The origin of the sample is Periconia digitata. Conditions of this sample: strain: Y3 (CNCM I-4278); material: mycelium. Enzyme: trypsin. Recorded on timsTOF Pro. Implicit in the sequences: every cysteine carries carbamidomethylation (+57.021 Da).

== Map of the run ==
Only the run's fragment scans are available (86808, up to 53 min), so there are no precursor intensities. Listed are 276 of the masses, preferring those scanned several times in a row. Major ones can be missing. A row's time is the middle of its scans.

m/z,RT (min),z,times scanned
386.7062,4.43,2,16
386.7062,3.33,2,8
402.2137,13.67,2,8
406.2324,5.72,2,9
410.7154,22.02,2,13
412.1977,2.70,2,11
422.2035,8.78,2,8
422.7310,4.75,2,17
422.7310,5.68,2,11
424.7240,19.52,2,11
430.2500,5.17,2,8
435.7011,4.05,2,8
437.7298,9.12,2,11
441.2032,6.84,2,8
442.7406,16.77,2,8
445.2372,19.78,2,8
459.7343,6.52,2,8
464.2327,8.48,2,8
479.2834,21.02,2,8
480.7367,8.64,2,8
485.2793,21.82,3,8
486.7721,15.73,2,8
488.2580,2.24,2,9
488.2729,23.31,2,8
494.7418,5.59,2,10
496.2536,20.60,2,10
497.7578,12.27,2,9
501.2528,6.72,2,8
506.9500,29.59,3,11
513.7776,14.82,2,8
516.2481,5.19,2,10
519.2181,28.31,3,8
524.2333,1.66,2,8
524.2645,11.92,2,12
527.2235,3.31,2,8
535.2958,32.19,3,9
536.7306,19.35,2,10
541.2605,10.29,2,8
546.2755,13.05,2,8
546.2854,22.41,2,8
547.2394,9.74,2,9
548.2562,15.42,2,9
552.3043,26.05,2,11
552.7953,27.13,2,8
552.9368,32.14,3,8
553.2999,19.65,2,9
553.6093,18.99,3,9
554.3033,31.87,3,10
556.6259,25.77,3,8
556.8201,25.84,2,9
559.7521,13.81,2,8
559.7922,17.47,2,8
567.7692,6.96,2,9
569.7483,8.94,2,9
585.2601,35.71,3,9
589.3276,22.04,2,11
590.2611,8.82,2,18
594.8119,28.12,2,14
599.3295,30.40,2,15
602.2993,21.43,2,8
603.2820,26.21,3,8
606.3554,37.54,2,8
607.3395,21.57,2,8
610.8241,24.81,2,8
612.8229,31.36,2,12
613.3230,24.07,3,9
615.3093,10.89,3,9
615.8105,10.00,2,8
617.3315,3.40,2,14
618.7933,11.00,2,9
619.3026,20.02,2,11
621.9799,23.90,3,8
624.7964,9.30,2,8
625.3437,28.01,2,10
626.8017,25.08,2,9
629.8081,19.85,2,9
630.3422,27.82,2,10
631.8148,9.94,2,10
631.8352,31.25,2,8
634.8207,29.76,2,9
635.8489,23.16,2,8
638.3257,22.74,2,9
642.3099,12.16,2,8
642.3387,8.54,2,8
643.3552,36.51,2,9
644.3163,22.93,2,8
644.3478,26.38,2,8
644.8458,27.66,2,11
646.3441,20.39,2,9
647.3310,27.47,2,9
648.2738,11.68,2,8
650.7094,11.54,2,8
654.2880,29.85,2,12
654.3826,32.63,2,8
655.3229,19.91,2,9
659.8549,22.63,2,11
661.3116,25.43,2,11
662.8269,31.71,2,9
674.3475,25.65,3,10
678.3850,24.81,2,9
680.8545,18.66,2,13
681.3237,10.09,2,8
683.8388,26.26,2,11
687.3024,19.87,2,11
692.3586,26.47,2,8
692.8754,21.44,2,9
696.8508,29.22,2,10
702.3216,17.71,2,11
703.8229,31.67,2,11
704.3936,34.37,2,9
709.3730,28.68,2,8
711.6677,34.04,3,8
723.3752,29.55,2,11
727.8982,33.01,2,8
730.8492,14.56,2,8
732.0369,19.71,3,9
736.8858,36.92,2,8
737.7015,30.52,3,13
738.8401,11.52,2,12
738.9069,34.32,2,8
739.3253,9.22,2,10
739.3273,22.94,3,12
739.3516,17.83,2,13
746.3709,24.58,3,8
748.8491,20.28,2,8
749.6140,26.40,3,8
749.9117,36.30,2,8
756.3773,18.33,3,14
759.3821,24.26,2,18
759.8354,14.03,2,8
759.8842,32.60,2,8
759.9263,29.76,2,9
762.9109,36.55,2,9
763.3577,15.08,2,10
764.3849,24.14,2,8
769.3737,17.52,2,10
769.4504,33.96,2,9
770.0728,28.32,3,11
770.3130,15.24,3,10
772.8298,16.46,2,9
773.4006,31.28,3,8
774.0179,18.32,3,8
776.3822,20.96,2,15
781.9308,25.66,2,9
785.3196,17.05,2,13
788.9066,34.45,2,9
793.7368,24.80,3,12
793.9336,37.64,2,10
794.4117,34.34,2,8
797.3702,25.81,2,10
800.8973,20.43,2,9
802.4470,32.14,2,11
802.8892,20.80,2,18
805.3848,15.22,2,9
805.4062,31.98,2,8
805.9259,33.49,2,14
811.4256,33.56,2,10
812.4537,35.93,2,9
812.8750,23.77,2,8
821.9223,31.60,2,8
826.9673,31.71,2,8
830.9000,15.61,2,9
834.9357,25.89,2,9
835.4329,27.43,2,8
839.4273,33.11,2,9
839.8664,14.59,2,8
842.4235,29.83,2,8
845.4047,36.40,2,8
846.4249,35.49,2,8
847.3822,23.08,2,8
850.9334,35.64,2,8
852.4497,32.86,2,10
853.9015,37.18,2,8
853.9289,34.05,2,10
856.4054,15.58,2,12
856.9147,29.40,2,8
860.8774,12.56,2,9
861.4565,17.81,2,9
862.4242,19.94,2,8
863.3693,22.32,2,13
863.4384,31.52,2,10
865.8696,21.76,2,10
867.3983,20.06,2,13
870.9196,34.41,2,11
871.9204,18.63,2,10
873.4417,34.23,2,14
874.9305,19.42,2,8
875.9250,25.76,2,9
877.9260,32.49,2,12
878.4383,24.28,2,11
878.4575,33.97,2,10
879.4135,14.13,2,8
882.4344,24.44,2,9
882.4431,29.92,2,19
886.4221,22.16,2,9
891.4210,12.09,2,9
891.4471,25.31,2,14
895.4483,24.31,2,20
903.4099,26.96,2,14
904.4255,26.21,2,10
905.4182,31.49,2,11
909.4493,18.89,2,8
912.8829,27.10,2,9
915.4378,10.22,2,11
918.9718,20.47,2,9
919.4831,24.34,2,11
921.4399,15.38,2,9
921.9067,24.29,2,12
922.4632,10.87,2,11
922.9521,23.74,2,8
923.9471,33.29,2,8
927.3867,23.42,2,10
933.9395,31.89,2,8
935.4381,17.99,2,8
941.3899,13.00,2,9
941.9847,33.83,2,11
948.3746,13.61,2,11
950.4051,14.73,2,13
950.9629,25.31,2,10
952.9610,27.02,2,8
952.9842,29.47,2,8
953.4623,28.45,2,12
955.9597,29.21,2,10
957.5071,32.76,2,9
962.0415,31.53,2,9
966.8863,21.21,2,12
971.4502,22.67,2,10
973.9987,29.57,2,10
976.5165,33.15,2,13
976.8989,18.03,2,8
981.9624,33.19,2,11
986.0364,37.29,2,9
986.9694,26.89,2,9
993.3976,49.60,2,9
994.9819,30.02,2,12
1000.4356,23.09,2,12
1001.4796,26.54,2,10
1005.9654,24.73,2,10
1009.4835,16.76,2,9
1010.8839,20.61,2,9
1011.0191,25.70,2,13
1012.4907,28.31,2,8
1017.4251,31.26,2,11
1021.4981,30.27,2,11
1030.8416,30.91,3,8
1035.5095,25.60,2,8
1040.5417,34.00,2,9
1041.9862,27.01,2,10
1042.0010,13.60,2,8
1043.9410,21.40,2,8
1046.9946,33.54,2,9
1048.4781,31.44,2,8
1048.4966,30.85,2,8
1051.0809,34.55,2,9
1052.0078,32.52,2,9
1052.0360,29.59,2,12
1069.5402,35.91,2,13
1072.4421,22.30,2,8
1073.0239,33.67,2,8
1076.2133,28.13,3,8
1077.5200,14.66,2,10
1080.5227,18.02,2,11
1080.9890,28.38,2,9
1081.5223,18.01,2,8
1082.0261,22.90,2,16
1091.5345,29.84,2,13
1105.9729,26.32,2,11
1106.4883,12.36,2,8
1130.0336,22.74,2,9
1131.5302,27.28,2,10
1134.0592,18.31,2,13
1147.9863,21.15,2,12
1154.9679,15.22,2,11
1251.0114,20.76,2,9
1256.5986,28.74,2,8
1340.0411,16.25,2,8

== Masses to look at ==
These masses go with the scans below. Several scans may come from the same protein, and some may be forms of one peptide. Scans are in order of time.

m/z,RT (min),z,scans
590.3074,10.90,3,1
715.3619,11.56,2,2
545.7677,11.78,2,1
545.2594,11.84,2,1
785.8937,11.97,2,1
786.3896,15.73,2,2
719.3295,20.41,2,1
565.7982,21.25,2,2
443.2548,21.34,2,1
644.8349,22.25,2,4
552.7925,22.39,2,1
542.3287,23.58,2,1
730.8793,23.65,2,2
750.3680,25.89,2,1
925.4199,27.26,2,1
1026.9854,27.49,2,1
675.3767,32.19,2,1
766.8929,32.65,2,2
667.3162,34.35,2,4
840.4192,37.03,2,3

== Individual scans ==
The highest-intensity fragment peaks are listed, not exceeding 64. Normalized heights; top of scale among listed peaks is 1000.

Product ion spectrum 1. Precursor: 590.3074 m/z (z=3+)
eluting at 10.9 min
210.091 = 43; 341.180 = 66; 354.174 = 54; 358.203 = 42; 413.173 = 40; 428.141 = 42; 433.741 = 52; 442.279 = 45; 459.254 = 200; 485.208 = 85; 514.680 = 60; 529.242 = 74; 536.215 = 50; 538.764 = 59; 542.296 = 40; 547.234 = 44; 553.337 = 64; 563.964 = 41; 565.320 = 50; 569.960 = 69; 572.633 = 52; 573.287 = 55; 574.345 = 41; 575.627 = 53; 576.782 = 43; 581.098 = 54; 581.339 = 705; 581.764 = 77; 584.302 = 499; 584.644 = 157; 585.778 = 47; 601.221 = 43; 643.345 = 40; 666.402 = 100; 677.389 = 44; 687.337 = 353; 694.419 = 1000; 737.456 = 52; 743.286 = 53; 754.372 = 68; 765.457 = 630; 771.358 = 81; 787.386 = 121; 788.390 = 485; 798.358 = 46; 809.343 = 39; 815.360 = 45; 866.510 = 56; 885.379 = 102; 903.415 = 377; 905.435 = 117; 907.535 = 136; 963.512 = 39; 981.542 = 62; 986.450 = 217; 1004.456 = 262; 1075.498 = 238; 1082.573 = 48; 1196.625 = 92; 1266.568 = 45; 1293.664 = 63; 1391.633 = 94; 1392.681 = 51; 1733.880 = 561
Matched peaks:
ion	m/z
y3 +NPK	358.203
y4 +T	459.254
y6 +NN	687.337
y7 +T	788.390
y8 +D	903.415
y9 +T	1004.456
y10 +A	1075.498
b6	581.339
b7 +L	694.419
b8 +A	765.457
b9 +T	866.510
b10 +D	981.542
b11 +T	1082.573
b12 +N	1196.625
y3-NH3	341.180
y7-NH3	771.358
y9-H2O	986.450
y10-H2O^2	529.242
b7-NH3	677.389
b10-H2O	963.512
b13-NH3	1293.664
b15-H2O^2	754.372
parent-H2O^3	584.302
parent-NH3^3	584.644
internal PNAA	354.174
Interpretation: KPNAAVLATDTNNTNPK, 0.99

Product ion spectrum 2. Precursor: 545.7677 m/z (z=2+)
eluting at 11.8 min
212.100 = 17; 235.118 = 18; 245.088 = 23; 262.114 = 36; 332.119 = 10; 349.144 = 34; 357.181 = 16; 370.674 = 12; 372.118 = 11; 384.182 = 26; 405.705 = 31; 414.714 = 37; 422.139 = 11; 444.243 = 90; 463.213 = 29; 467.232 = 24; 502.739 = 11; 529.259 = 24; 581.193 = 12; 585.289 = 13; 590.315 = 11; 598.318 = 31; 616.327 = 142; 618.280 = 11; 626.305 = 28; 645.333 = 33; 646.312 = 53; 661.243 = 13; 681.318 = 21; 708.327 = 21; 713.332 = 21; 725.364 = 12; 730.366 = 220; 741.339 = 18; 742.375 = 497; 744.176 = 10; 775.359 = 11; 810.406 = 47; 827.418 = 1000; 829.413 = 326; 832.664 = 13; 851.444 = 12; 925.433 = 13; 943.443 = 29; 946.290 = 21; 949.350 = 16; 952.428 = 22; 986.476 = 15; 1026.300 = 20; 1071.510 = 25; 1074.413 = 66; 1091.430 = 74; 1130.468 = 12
Matched peaks:
ion	m/z
y4	444.243
y6 +AT	616.327
y7 +N	730.366
y8 +P	827.418
y6-H2O	598.318
y7-NH3^2	357.181
y8-NH3	810.406
y8-NH3^2	405.705
y9-NH3	925.433
y9-NH3^2	463.213
b2-H2O	245.088
Interpretation: FDPNATPAEK as its M+1 isotope, 0.55

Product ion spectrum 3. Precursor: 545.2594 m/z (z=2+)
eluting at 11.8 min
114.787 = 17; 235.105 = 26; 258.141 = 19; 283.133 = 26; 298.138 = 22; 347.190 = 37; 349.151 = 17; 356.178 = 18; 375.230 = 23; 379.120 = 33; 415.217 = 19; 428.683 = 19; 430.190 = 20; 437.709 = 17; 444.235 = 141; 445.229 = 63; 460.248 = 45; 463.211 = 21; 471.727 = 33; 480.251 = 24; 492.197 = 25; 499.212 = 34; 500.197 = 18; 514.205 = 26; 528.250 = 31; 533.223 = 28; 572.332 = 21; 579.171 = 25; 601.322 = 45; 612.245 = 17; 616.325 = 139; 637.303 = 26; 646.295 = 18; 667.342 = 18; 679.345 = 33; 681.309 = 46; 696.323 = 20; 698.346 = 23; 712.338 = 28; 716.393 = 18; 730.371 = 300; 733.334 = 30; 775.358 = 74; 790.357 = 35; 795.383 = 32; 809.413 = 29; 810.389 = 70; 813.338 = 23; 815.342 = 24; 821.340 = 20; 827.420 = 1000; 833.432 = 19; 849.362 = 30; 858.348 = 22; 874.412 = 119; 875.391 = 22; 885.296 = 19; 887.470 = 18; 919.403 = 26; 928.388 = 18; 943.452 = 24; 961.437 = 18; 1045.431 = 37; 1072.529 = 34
Matched peaks:
ion	m/z
y3 +AEK	347.190
y6 +ATP	616.325
y7 +N	730.371
y8 +P	827.420
y9^2 +D	471.727
y2-H2O	258.141
y8-H2O	809.413
y8-NH3	810.389
y9-NH3^2	463.211
a2	235.105
internal PAE	298.138
Interpretation: FDPNATPAEK, 0.99

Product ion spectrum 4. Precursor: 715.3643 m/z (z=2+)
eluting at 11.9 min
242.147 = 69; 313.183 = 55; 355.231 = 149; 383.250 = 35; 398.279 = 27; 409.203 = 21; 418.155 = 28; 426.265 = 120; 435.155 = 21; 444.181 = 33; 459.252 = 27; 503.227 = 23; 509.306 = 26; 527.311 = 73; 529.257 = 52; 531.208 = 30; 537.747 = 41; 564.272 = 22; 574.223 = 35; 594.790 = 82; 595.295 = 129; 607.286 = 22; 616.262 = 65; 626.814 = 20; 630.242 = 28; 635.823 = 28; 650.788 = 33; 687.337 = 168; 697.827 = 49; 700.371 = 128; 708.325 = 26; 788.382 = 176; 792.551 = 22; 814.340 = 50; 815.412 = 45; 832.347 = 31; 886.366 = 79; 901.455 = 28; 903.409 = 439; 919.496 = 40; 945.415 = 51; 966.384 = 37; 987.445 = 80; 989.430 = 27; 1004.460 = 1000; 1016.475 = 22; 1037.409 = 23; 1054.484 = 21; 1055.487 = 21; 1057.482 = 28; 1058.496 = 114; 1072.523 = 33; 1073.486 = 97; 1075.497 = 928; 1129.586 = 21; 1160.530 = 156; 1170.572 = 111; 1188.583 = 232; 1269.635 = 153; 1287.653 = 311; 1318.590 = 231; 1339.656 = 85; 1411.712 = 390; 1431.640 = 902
Compared with scan 1, the neutral mass is about 339.19 Da lighter. The peaks in common include scan 1's y4, y6, y7, y8, y9 and y10. Shifted by that mass: that scan's b6 to 242.147 (b3 here), b7 to 355.231 (b4 here), b8 to 426.265 (b5 here), b9 to 527.311 (b6 here).
Matched peaks:
ion	m/z
y4	459.252
y6 +NN	687.337
y7 +T	788.382
y8 +D	903.409
y9 +T	1004.460
y10 +A	1075.497
y11 +L	1188.583
y11^2	594.790
y12 +V	1287.653
b3 +AAV	242.147
b4 +L	355.231
b5 +A	426.265
b6 +T	527.311
b11	1072.523
y8-NH3	886.366
y9-NH3	987.445
y10-H2O	1057.482
y10-H2O^2	529.257
y11-H2O	1170.572
y12-H2O	1269.635
y12-NH3^2	635.823
b6-H2O	509.306
b11-NH3	1055.487
internal NNTN	444.181
Interpretation: AAVLATDTNNTNPK, 0.99

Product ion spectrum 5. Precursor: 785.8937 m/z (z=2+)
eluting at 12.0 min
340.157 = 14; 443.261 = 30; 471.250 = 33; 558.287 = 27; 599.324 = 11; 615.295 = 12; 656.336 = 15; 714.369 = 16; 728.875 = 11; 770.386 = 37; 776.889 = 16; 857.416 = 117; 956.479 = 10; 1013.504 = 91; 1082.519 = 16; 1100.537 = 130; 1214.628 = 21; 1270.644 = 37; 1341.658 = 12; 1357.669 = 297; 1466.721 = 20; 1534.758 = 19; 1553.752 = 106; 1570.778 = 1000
Matched peaks:
ion	m/z
y5	599.324
y6 +G	656.336
y7 +N	770.386
y8 +S	857.416
y9 +V	956.479
y10 +G	1013.504
y11 +S	1100.537
y13 +GI	1270.644
y14 +S	1357.669
y15^2 +V	728.875
b5	471.250
b6 +S	558.287
b7 +G	615.295
b8 +V	714.369
y11-H2O	1082.519
b4-H2O	340.157
a5	443.261
parent-H2O^2	776.889
parent	1570.778
Interpretation: NVSGISGVSNGSHISR, 0.99

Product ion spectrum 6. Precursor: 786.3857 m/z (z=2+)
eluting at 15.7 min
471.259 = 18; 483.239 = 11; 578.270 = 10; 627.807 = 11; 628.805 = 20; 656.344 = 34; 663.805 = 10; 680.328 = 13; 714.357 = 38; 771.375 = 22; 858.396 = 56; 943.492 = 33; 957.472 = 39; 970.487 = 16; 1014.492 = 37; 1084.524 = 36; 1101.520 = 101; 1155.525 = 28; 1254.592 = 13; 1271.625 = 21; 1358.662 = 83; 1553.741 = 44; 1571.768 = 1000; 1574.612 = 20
Relative to scan 5, the neutral mass is about 0.98 Da heavier. The peaks in common include scan 5's b5 and y6. Shifted by that mass: that scan's y7 to 771.375, y8 to 858.396, y9 to 957.472, y10 to 1014.492, y11 to 1101.520.
Matched peaks:
ion	m/z
y6	656.344
y7 +N(deam)	771.375
y8 +S	858.396
y9 +V	957.472
y10 +G	1014.492
y11 +S	1101.520
y13 +GI	1271.625
y14 +S	1358.662
b5	471.259
y13-NH3	1254.592
y13-NH3^2	627.807
parent	1571.768
Interpretation: NVSGISGVSN(deam)GSHISR, 0.98

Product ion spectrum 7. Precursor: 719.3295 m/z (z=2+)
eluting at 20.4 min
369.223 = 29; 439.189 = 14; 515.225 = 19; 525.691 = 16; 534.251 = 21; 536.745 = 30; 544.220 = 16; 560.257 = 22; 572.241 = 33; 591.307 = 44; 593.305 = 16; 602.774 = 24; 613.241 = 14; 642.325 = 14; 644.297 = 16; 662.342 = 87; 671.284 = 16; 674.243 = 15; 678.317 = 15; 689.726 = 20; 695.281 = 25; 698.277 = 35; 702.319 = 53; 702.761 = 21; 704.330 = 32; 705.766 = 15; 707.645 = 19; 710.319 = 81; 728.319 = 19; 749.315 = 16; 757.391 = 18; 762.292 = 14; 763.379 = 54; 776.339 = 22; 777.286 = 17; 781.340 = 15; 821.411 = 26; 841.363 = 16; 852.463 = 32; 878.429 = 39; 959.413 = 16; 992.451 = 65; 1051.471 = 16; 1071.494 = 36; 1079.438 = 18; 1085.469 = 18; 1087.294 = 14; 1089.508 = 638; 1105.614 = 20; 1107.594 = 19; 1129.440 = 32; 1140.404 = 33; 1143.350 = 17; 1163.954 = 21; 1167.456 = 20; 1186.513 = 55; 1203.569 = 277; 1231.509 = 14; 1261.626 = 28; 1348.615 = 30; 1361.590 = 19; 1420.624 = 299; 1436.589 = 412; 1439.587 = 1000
Matched peaks:
ion	m/z
y5	591.307
y6 +A	662.342
y8 +DT	878.429
y9 +N	992.451
y10 +P	1089.508
y11 +N	1203.569
b5	560.257
y10-H2O	1071.494
y10-NH3^2	536.745
y11-NH3	1186.513
parent-H2O^2	710.319
Interpretation: SFNPNDTADLTSR, 0.99

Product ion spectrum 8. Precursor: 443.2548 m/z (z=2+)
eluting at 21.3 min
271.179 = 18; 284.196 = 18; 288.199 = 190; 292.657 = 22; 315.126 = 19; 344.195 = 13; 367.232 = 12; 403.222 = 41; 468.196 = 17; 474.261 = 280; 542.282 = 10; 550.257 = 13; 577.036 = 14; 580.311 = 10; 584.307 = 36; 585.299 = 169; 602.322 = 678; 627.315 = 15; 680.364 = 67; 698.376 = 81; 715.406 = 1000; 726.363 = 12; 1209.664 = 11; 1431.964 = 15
Matched peaks:
ion	m/z
y2 +IR	288.199
y3 +D	403.222
y4 +A	474.261
y5 +Q	602.322
y6 +L	715.406
b3 +GIL	284.196
y2-NH3	271.179
y5-H2O	584.307
y5-NH3	585.299
y5-H2O^2	292.657
y6-NH3	698.376
b6-H2O	580.311
internal QAD	315.126
Interpretation: GILQADIR, 0.99

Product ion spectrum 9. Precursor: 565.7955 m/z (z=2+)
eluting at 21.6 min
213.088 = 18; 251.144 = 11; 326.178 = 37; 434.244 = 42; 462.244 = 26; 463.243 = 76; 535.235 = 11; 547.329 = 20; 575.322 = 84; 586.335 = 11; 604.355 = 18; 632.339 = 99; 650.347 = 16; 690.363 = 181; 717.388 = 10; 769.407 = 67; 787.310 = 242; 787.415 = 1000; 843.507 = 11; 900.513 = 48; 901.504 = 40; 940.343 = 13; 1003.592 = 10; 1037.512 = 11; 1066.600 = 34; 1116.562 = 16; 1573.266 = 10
Matched peaks:
ion	m/z
y3 +LGH	326.178
y4 +H	463.243
y7 +GGL	690.363
y8 +P	787.415
y9 +I	900.513
b2-H2O	213.088
b7-H2O	650.347
internal PGGLH	462.244
internal PGGLHL	575.322
Interpretation: ETIPGGLHLGH, 0.99

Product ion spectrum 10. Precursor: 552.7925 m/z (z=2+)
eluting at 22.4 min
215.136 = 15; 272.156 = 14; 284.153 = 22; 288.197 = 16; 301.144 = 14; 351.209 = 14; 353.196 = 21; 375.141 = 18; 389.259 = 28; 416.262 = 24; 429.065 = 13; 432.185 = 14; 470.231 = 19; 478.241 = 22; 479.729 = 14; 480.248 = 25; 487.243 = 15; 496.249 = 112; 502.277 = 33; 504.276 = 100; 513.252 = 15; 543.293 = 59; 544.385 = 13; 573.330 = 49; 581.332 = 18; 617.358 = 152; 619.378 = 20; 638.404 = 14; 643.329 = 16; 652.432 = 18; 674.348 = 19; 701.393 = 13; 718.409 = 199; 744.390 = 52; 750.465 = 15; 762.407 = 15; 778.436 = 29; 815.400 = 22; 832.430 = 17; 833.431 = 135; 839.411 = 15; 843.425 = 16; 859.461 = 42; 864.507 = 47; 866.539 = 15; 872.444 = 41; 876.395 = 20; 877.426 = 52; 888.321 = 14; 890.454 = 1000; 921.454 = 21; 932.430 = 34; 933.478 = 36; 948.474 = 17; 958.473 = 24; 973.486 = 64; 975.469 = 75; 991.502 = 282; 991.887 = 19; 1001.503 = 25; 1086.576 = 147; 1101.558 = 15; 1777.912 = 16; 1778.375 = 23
Matched peaks:
ion	m/z
y2 +LR	288.197
y4 +DT	504.276
y5 +L	617.358
y6 +T	718.409
y7 +D	833.431
y8 +G	890.454
y9 +T	991.502
y9^2	496.249
b2 +LT	215.136
b3 +G	272.156
y4-NH3	487.243
y8-H2O	872.444
y9-H2O	973.486
b5-H2O	470.231
Interpretation: LTGDTLDTLR, 0.99

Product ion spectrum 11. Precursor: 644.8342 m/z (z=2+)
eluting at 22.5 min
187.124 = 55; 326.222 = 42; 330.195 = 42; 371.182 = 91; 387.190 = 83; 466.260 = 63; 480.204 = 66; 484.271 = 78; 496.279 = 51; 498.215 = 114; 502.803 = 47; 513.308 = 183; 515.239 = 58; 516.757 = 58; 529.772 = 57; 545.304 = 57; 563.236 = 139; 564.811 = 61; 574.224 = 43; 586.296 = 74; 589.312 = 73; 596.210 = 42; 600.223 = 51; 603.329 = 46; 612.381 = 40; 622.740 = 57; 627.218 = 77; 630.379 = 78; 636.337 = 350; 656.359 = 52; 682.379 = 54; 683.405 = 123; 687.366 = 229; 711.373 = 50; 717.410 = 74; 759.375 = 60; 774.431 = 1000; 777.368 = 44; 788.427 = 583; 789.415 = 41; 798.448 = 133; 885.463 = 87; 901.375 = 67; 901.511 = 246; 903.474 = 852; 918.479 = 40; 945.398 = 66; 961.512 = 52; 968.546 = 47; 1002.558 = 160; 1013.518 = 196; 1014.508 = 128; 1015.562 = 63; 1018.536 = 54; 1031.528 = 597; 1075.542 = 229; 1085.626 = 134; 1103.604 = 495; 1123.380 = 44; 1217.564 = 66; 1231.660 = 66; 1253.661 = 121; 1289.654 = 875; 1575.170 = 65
Matched peaks:
ion	m/z
y6	630.379
y7 +S	717.410
y8 +G	774.431
y9 +E	903.474
y10 +Q	1031.528
b5	515.239
y9-H2O	885.463
y10-H2O	1013.518
y10-NH3	1014.508
b5-NH3	498.215
Interpretation: GSIQEGSALDLAK, 0.99

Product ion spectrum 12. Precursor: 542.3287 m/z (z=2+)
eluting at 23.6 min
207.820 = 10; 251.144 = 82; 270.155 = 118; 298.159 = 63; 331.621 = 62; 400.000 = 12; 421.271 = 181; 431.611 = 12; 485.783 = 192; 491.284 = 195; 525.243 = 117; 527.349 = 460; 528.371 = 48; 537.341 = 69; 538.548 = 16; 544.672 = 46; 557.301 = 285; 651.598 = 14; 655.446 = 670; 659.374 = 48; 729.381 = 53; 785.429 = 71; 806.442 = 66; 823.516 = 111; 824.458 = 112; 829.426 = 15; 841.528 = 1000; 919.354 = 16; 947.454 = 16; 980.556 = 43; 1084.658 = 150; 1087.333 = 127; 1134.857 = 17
Matched peaks:
ion	m/z
y5	527.349
y6 +K	655.446
y7 +W	841.528
y7^2	421.271
y8^2 +E	485.783
b4	557.301
b7 +PVA	824.458
b4-H2O^2	270.155
b7-H2O	806.442
Interpretation: LEWKPVALK, 0.99

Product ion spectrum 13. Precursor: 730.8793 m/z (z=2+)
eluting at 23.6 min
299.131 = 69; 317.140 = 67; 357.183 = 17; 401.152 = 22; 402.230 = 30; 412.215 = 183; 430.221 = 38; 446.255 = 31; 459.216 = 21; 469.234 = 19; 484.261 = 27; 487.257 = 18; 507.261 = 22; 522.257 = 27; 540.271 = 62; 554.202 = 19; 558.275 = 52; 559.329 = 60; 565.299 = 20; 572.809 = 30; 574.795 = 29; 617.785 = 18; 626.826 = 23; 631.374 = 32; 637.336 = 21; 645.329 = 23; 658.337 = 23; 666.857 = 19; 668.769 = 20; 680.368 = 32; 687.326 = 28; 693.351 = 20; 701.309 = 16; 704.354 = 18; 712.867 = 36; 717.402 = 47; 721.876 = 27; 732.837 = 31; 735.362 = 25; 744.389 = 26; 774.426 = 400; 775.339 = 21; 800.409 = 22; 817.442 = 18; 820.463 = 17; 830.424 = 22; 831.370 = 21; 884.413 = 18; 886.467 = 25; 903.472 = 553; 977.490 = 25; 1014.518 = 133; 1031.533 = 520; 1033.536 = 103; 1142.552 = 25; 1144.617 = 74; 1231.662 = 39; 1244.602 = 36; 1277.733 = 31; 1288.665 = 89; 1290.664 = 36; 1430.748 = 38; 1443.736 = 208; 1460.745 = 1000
Against scan 11, this peptide measures about 172.09 Da heavier. Recurring here: scan 11's y7, y8, y9 and y10. Shifted by that mass: that scan's b5 to 687.326 (b7 here).
Matched peaks:
ion	m/z
y4	446.255
y7 +SAL	717.402
y8 +G	774.426
y9 +E	903.472
y10 +Q	1031.533
y11 +I	1144.617
y11^2	572.809
y12 +S	1231.662
y13 +G	1288.665
y14^2 +A	680.368
b4	317.140
b5 +I	430.221
b6 +Q	558.275
b7 +E	687.326
b9 +GS	831.370
y9-NH3	886.467
y10-NH3	1014.518
y10-H2O^2	507.261
b4-H2O	299.131
b5-H2O	412.215
b6-H2O	540.271
b10-H2O	884.413
a5	402.230
parent-H2O^2	721.876
parent	1460.745
Interpretation: TAGSIQEGSALDLAK, 0.99

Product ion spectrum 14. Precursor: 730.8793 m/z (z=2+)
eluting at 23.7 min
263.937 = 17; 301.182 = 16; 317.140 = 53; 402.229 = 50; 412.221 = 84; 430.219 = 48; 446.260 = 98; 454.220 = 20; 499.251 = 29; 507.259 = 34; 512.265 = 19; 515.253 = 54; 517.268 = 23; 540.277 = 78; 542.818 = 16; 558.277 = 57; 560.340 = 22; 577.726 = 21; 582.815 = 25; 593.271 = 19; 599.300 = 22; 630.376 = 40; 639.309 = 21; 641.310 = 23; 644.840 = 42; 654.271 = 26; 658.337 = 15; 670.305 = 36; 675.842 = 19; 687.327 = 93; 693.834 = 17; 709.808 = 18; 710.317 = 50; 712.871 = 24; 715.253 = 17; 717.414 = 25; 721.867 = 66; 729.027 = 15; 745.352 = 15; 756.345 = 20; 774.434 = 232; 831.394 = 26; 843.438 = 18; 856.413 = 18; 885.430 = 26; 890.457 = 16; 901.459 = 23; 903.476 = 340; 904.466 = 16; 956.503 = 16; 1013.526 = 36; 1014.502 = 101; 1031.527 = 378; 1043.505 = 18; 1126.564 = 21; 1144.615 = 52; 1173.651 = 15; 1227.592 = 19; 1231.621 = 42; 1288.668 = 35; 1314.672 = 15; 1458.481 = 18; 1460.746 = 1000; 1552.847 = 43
The same precursor as scan 13 and at about the same time. Recurring here: scan 13's b7, y4, y7, y8, y9, y10, y11 and y13.
Matched peaks:
ion	m/z
y4	446.260
y6 +AL	630.376
y7 +S	717.414
y8 +G	774.434
y9 +E	903.476
y10 +Q	1031.527
y11 +I	1144.615
y13 +GS	1288.668
y13^2	644.840
b4	317.140
b7 +IQE	687.327
b9 +GS	831.394
b14	1314.672
y10-H2O	1013.526
y10-NH3	1014.502
y10-H2O^2	507.259
b5-H2O	412.221
b6-H2O	540.277
b7-NH3	670.305
parent-H2O^2	721.867
parent	1460.746
Interpretation: TAGSIQEGSALDLAK, 0.99

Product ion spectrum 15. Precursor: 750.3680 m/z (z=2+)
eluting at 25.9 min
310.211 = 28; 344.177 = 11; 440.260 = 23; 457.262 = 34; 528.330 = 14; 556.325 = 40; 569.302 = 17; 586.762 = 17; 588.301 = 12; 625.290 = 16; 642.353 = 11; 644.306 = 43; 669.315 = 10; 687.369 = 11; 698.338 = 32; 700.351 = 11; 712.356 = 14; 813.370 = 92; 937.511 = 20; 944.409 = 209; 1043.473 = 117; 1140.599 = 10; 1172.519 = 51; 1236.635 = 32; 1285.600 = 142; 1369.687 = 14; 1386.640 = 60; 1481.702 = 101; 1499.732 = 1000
Matched peaks:
ion	m/z
y4	440.260
y5 +E	569.302
y6 +E	698.338
y7 +D	813.370
y8 +M	944.409
y9 +V	1043.473
y10 +E	1172.519
y10^2	586.762
y11 +L	1285.600
y12 +T	1386.640
b4	457.262
b5 +V	556.325
b6 +M	687.369
b3-H2O	310.211
parent	1499.732
internal TLE	344.177
Interpretation: LTLEVMDEEHVGK, 0.99

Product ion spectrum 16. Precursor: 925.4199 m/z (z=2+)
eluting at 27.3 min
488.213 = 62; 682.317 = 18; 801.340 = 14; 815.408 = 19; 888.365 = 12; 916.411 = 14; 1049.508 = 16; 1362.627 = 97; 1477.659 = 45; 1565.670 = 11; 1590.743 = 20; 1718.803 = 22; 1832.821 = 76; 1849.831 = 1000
Matched peaks:
ion	m/z
y7	815.408
y9 +SF	1049.508
y12 +PSE	1362.627
y13 +D	1477.659
y14 +L	1590.743
y15 +Q	1718.803
b4	488.213
b7 +PSE	801.340
b8 +S	888.365
parent-H2O^2	916.411
parent	1849.831
Interpretation: MQLDPSESFNNQGNLR, 0.90

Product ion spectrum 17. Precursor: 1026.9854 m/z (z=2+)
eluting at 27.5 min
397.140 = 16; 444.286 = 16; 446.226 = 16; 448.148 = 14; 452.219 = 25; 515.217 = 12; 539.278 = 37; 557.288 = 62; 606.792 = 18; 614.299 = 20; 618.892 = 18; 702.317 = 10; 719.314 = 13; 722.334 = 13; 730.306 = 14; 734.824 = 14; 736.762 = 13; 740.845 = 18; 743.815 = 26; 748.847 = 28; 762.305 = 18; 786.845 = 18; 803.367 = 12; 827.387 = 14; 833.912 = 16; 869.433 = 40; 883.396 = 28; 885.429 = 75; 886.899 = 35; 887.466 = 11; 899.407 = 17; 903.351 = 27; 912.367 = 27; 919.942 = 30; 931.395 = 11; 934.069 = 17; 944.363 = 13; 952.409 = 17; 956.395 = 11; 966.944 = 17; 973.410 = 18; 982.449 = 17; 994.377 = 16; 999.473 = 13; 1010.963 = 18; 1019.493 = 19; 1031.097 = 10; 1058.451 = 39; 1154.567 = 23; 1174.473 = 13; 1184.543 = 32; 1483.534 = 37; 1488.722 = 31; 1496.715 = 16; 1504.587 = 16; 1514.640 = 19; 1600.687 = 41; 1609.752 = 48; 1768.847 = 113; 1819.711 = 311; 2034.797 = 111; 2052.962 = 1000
Matched peaks:
ion	m/z
y5	515.217
y6 +V	614.299
y9 +PTS	899.407
y12 +PTS	1184.543
y15 +PQS	1496.715
y15^2	748.847
y16 +I	1609.752
b6	557.288
b9 +PQS	869.433
b12 +PTS	1154.567
y4-NH3	397.140
b6-H2O	539.278
parent	2052.962
Interpretation: SGALDIPQSPTSPTSVTSNGH, 0.85

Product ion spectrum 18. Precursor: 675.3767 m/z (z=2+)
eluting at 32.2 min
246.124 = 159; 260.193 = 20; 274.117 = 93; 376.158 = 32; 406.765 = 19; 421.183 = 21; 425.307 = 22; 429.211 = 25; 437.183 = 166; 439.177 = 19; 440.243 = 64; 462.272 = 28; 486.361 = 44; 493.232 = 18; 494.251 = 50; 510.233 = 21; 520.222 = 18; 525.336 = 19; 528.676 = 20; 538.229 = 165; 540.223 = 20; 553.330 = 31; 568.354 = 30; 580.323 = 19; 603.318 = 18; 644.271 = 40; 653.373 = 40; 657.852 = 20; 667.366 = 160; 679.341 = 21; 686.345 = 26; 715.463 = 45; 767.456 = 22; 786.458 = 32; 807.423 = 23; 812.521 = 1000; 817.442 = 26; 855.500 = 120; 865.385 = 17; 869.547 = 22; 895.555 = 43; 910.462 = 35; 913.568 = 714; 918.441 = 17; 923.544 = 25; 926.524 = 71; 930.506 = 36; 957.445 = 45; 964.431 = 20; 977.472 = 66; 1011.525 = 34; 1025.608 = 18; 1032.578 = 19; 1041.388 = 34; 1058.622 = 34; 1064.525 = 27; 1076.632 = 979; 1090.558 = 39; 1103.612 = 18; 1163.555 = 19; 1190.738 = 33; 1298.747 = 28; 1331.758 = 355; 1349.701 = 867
Matched peaks:
ion	m/z
y2 +IK	260.193
y4 +LI	486.361
y6 +TQ	715.463
y7 +P	812.521
y7^2	406.765
y8 +T	913.568
y9 +Y	1076.632
b2 +CL	274.117
b3 +Y	437.183
b4 +T	538.229
b8	977.472
b9 +I	1090.558
y8-H2O	895.555
y9-H2O	1058.622
b4-H2O	520.222
a2	246.124
a4	510.233
internal PTQLI	553.330
Interpretation: CLYTPTQLIIK, 0.99

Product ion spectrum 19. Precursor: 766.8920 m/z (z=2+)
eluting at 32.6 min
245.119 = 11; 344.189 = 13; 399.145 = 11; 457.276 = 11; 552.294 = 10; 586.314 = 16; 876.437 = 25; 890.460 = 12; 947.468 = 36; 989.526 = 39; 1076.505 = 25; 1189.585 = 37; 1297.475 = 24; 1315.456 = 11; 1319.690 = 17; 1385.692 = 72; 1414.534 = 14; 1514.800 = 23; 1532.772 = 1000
Matched peaks:
ion	m/z
y8	890.460
y9 +G	947.468
y10 +E	1076.505
y11 +L	1189.585
y13 +PV	1385.692
b3 +FPV	344.189
b4 +L	457.276
b5 +E	586.314
parent	1532.772
Interpretation: FPVLEGEVLEDGTK, 0.90

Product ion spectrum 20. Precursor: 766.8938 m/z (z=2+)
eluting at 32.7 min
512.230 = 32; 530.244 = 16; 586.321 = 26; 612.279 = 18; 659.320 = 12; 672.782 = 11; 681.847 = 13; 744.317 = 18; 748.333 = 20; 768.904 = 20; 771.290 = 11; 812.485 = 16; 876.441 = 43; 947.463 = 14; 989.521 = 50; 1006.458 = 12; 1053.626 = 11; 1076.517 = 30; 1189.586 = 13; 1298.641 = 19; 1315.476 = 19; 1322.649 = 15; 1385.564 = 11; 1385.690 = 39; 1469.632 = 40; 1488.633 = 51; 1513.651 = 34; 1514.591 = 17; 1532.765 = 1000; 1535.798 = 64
Same precursor as scan 19 and at about the same time. Recurring here: scan 19's b5, y9, y10 and y11.
Matched peaks:
ion	m/z
y9	947.463
y10 +E	1076.517
y11 +L	1189.586
b5	586.321
y10-NH3^2	530.244
Interpretation: FPVLEGEVLEDGTK, 0.90

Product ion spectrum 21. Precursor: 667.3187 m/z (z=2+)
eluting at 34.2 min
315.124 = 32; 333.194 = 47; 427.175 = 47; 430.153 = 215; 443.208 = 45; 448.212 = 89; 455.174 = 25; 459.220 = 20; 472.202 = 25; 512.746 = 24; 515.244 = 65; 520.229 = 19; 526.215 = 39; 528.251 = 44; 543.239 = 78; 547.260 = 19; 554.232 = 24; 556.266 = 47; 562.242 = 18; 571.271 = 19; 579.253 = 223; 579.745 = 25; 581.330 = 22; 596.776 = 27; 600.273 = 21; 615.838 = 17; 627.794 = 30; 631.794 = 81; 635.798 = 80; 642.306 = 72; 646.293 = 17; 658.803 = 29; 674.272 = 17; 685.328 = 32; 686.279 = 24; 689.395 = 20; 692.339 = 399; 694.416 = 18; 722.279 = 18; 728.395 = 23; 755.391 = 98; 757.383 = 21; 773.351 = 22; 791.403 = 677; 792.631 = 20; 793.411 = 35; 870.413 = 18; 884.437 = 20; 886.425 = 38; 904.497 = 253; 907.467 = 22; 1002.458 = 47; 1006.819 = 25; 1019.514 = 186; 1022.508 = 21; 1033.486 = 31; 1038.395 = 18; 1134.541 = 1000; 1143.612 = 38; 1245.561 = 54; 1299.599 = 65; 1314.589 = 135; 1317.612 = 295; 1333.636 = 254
Matched peaks:
ion	m/z
y2 +WK	333.194
y3 +D	448.212
y4 +M	579.253
y5 +L	692.339
y6 +V	791.403
y7 +I	904.497
y8 +D	1019.514
y9 +D	1134.541
y10^2 +Q	631.794
b3 +AQD	315.124
b4 +D	430.153
b5 +I	543.239
b6 +V	642.306
b7 +L	755.391
b8 +M	886.425
y10-NH3	1245.561
b5-NH3	526.215
a5	515.244
parent-NH3^2	658.803
parent	1333.636
internal DDIV	443.208
internal VLMD	459.220
internal QDDI	472.202
Interpretation: AQDDIVLMDWK, 0.99

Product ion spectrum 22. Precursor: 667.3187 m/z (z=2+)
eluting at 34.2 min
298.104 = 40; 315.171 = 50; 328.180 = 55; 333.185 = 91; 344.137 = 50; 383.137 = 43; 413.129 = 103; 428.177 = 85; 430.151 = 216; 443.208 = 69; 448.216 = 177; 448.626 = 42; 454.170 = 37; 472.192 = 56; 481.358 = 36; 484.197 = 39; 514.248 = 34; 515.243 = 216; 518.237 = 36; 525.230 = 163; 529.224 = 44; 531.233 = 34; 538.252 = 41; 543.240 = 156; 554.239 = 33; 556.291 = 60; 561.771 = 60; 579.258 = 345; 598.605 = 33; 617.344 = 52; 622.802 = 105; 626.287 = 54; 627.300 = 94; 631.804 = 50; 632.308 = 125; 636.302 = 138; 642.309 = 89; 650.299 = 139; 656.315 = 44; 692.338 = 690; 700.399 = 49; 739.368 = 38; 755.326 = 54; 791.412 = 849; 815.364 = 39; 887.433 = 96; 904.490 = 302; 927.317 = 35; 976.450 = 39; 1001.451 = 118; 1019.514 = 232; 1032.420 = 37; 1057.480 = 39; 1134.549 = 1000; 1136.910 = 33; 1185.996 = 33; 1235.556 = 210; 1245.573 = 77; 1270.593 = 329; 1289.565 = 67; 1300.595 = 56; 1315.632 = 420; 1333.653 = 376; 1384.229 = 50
The same precursor as scan 21 and at about the same time. Recurring here: that scan's y3, y4, y5, y6, y7, y8, y9 and y10^2.
Matched peaks:
ion	m/z
y2 +WK	333.185
y3 +D	448.216
y4 +M	579.258
y5 +L	692.338
y6 +V	791.412
y7 +I	904.490
y8 +D	1019.514
y9 +D	1134.549
y10^2 +Q	631.804
b4	430.151
b5 +I	543.240
b6 +V	642.309
b9 +LMD	1001.451
y10-NH3	1245.573
y10-H2O^2	622.802
b3-NH3	298.104
b4-NH3	413.129
b5-H2O	525.230
a5	515.243
internal DDIV	443.208
Interpretation: AQDDIVLMDWK, 0.99

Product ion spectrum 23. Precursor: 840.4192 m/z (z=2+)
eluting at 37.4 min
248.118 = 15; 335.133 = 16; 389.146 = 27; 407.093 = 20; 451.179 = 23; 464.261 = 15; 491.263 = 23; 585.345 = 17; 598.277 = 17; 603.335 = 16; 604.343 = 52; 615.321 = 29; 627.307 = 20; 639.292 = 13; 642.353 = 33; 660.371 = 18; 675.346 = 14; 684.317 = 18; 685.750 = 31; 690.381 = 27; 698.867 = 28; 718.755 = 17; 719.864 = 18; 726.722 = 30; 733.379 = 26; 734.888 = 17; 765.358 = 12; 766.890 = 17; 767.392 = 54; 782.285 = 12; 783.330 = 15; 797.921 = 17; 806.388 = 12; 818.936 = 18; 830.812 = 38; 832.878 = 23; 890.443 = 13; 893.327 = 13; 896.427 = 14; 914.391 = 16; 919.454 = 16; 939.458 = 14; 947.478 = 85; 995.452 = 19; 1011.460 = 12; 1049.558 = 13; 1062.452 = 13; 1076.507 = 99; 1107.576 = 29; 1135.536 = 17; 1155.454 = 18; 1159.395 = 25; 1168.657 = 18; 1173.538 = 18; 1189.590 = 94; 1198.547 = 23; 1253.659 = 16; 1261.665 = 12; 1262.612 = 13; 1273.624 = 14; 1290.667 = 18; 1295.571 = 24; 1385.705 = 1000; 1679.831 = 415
Against scan 20, the neutral mass is about 147.05 Da heavier. The peaks in common include that scan's y9, y10 and y11. Moved by the same mass: scan 20's b5 to 733.379 (b6 here).
Matched peaks:
ion	m/z
y8	890.443
y9 +G	947.478
y10 +E	1076.507
y11 +L	1189.590
y13 +PV	1385.705
y14^2 +F	766.890
b4	491.263
b5 +L	604.343
b6 +E	733.379
b8 +GE	919.454
Interpretation: FFPVLEGEVLEDGTK, 0.99

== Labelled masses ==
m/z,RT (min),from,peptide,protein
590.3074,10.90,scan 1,KPNAAVLATDTNNTNPK,Tricalbin (A0A9W4XJP3)
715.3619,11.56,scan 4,AAVLATDTNNTNPK,Tricalbin (A0A9W4XJP3)
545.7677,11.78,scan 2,FDPNATPAEK as its M+1 isotope (uncertain),"Tricalbin (A0A9W4XJP3), if the peptide is right"
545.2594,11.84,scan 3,FDPNATPAEK,Tricalbin (A0A9W4XJP3)
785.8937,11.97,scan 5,NVSGISGVSNGSHISR,Tricalbin (A0A9W4XJP3)
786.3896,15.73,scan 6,NVSGISGVSN(deam)GSHISR,Tricalbin (A0A9W4XJP3)
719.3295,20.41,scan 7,SFNPNDTADLTSR,Tricalbin (A0A9W4XJP3)
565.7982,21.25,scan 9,ETIPGGLHLGH,Tricalbin (A0A9W4XJP3)
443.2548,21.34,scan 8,GILQADIR,Tricalbin (A0A9W4XJP3)
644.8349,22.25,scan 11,GSIQEGSALDLAK,Tricalbin (A0A9W4XJP3)
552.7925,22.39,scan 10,LTGDTLDTLR,Tricalbin (A0A9W4XJP3)
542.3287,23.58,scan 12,LEWKPVALK,Tricalbin (A0A9W4XJP3)
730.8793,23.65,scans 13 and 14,TAGSIQEGSALDLAK,Tricalbin (A0A9W4XJP3)
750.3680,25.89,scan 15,LTLEVMDEEHVGK,Tricalbin (A0A9W4XJP3)
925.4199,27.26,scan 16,MQLDPSESFNNQGNLR,Tricalbin (A0A9W4XJP3)
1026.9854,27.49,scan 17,SGALDIPQSPTSPTSVTSNGH,Tricalbin (A0A9W4XJP3)
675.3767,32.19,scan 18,CLYTPTQLIIK,Tricalbin (A0A9W4XJP3)
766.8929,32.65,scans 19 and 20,FPVLEGEVLEDGTK,Tricalbin (A0A9W4XJP3)
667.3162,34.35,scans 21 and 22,AQDDIVLMDWK,Tricalbin (A0A9W4XJP3)
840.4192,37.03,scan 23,FFPVLEGEVLEDGTK,Tricalbin (A0A9W4XJP3)

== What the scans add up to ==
- Scans 1, 3, 4, 5, 6, 7, 8, 9, 10, 11, 12, 13, 14, 15, 16, 17, 18, 19, 20, 21, 22 and 23: 18 peptides of Tricalbin (PDIGIT_LOCUS7504, A0A9W4XJP3). These scans cover residues 49-58, 75-91, 100-120, 307-317, 319-331, 569-591, 717-725, 801-813, 843-853, 905-920, 932-946, 1060-1069, 1071-1081 and 1101-1116 of its 1501 residues. Scan 2 may belong here too.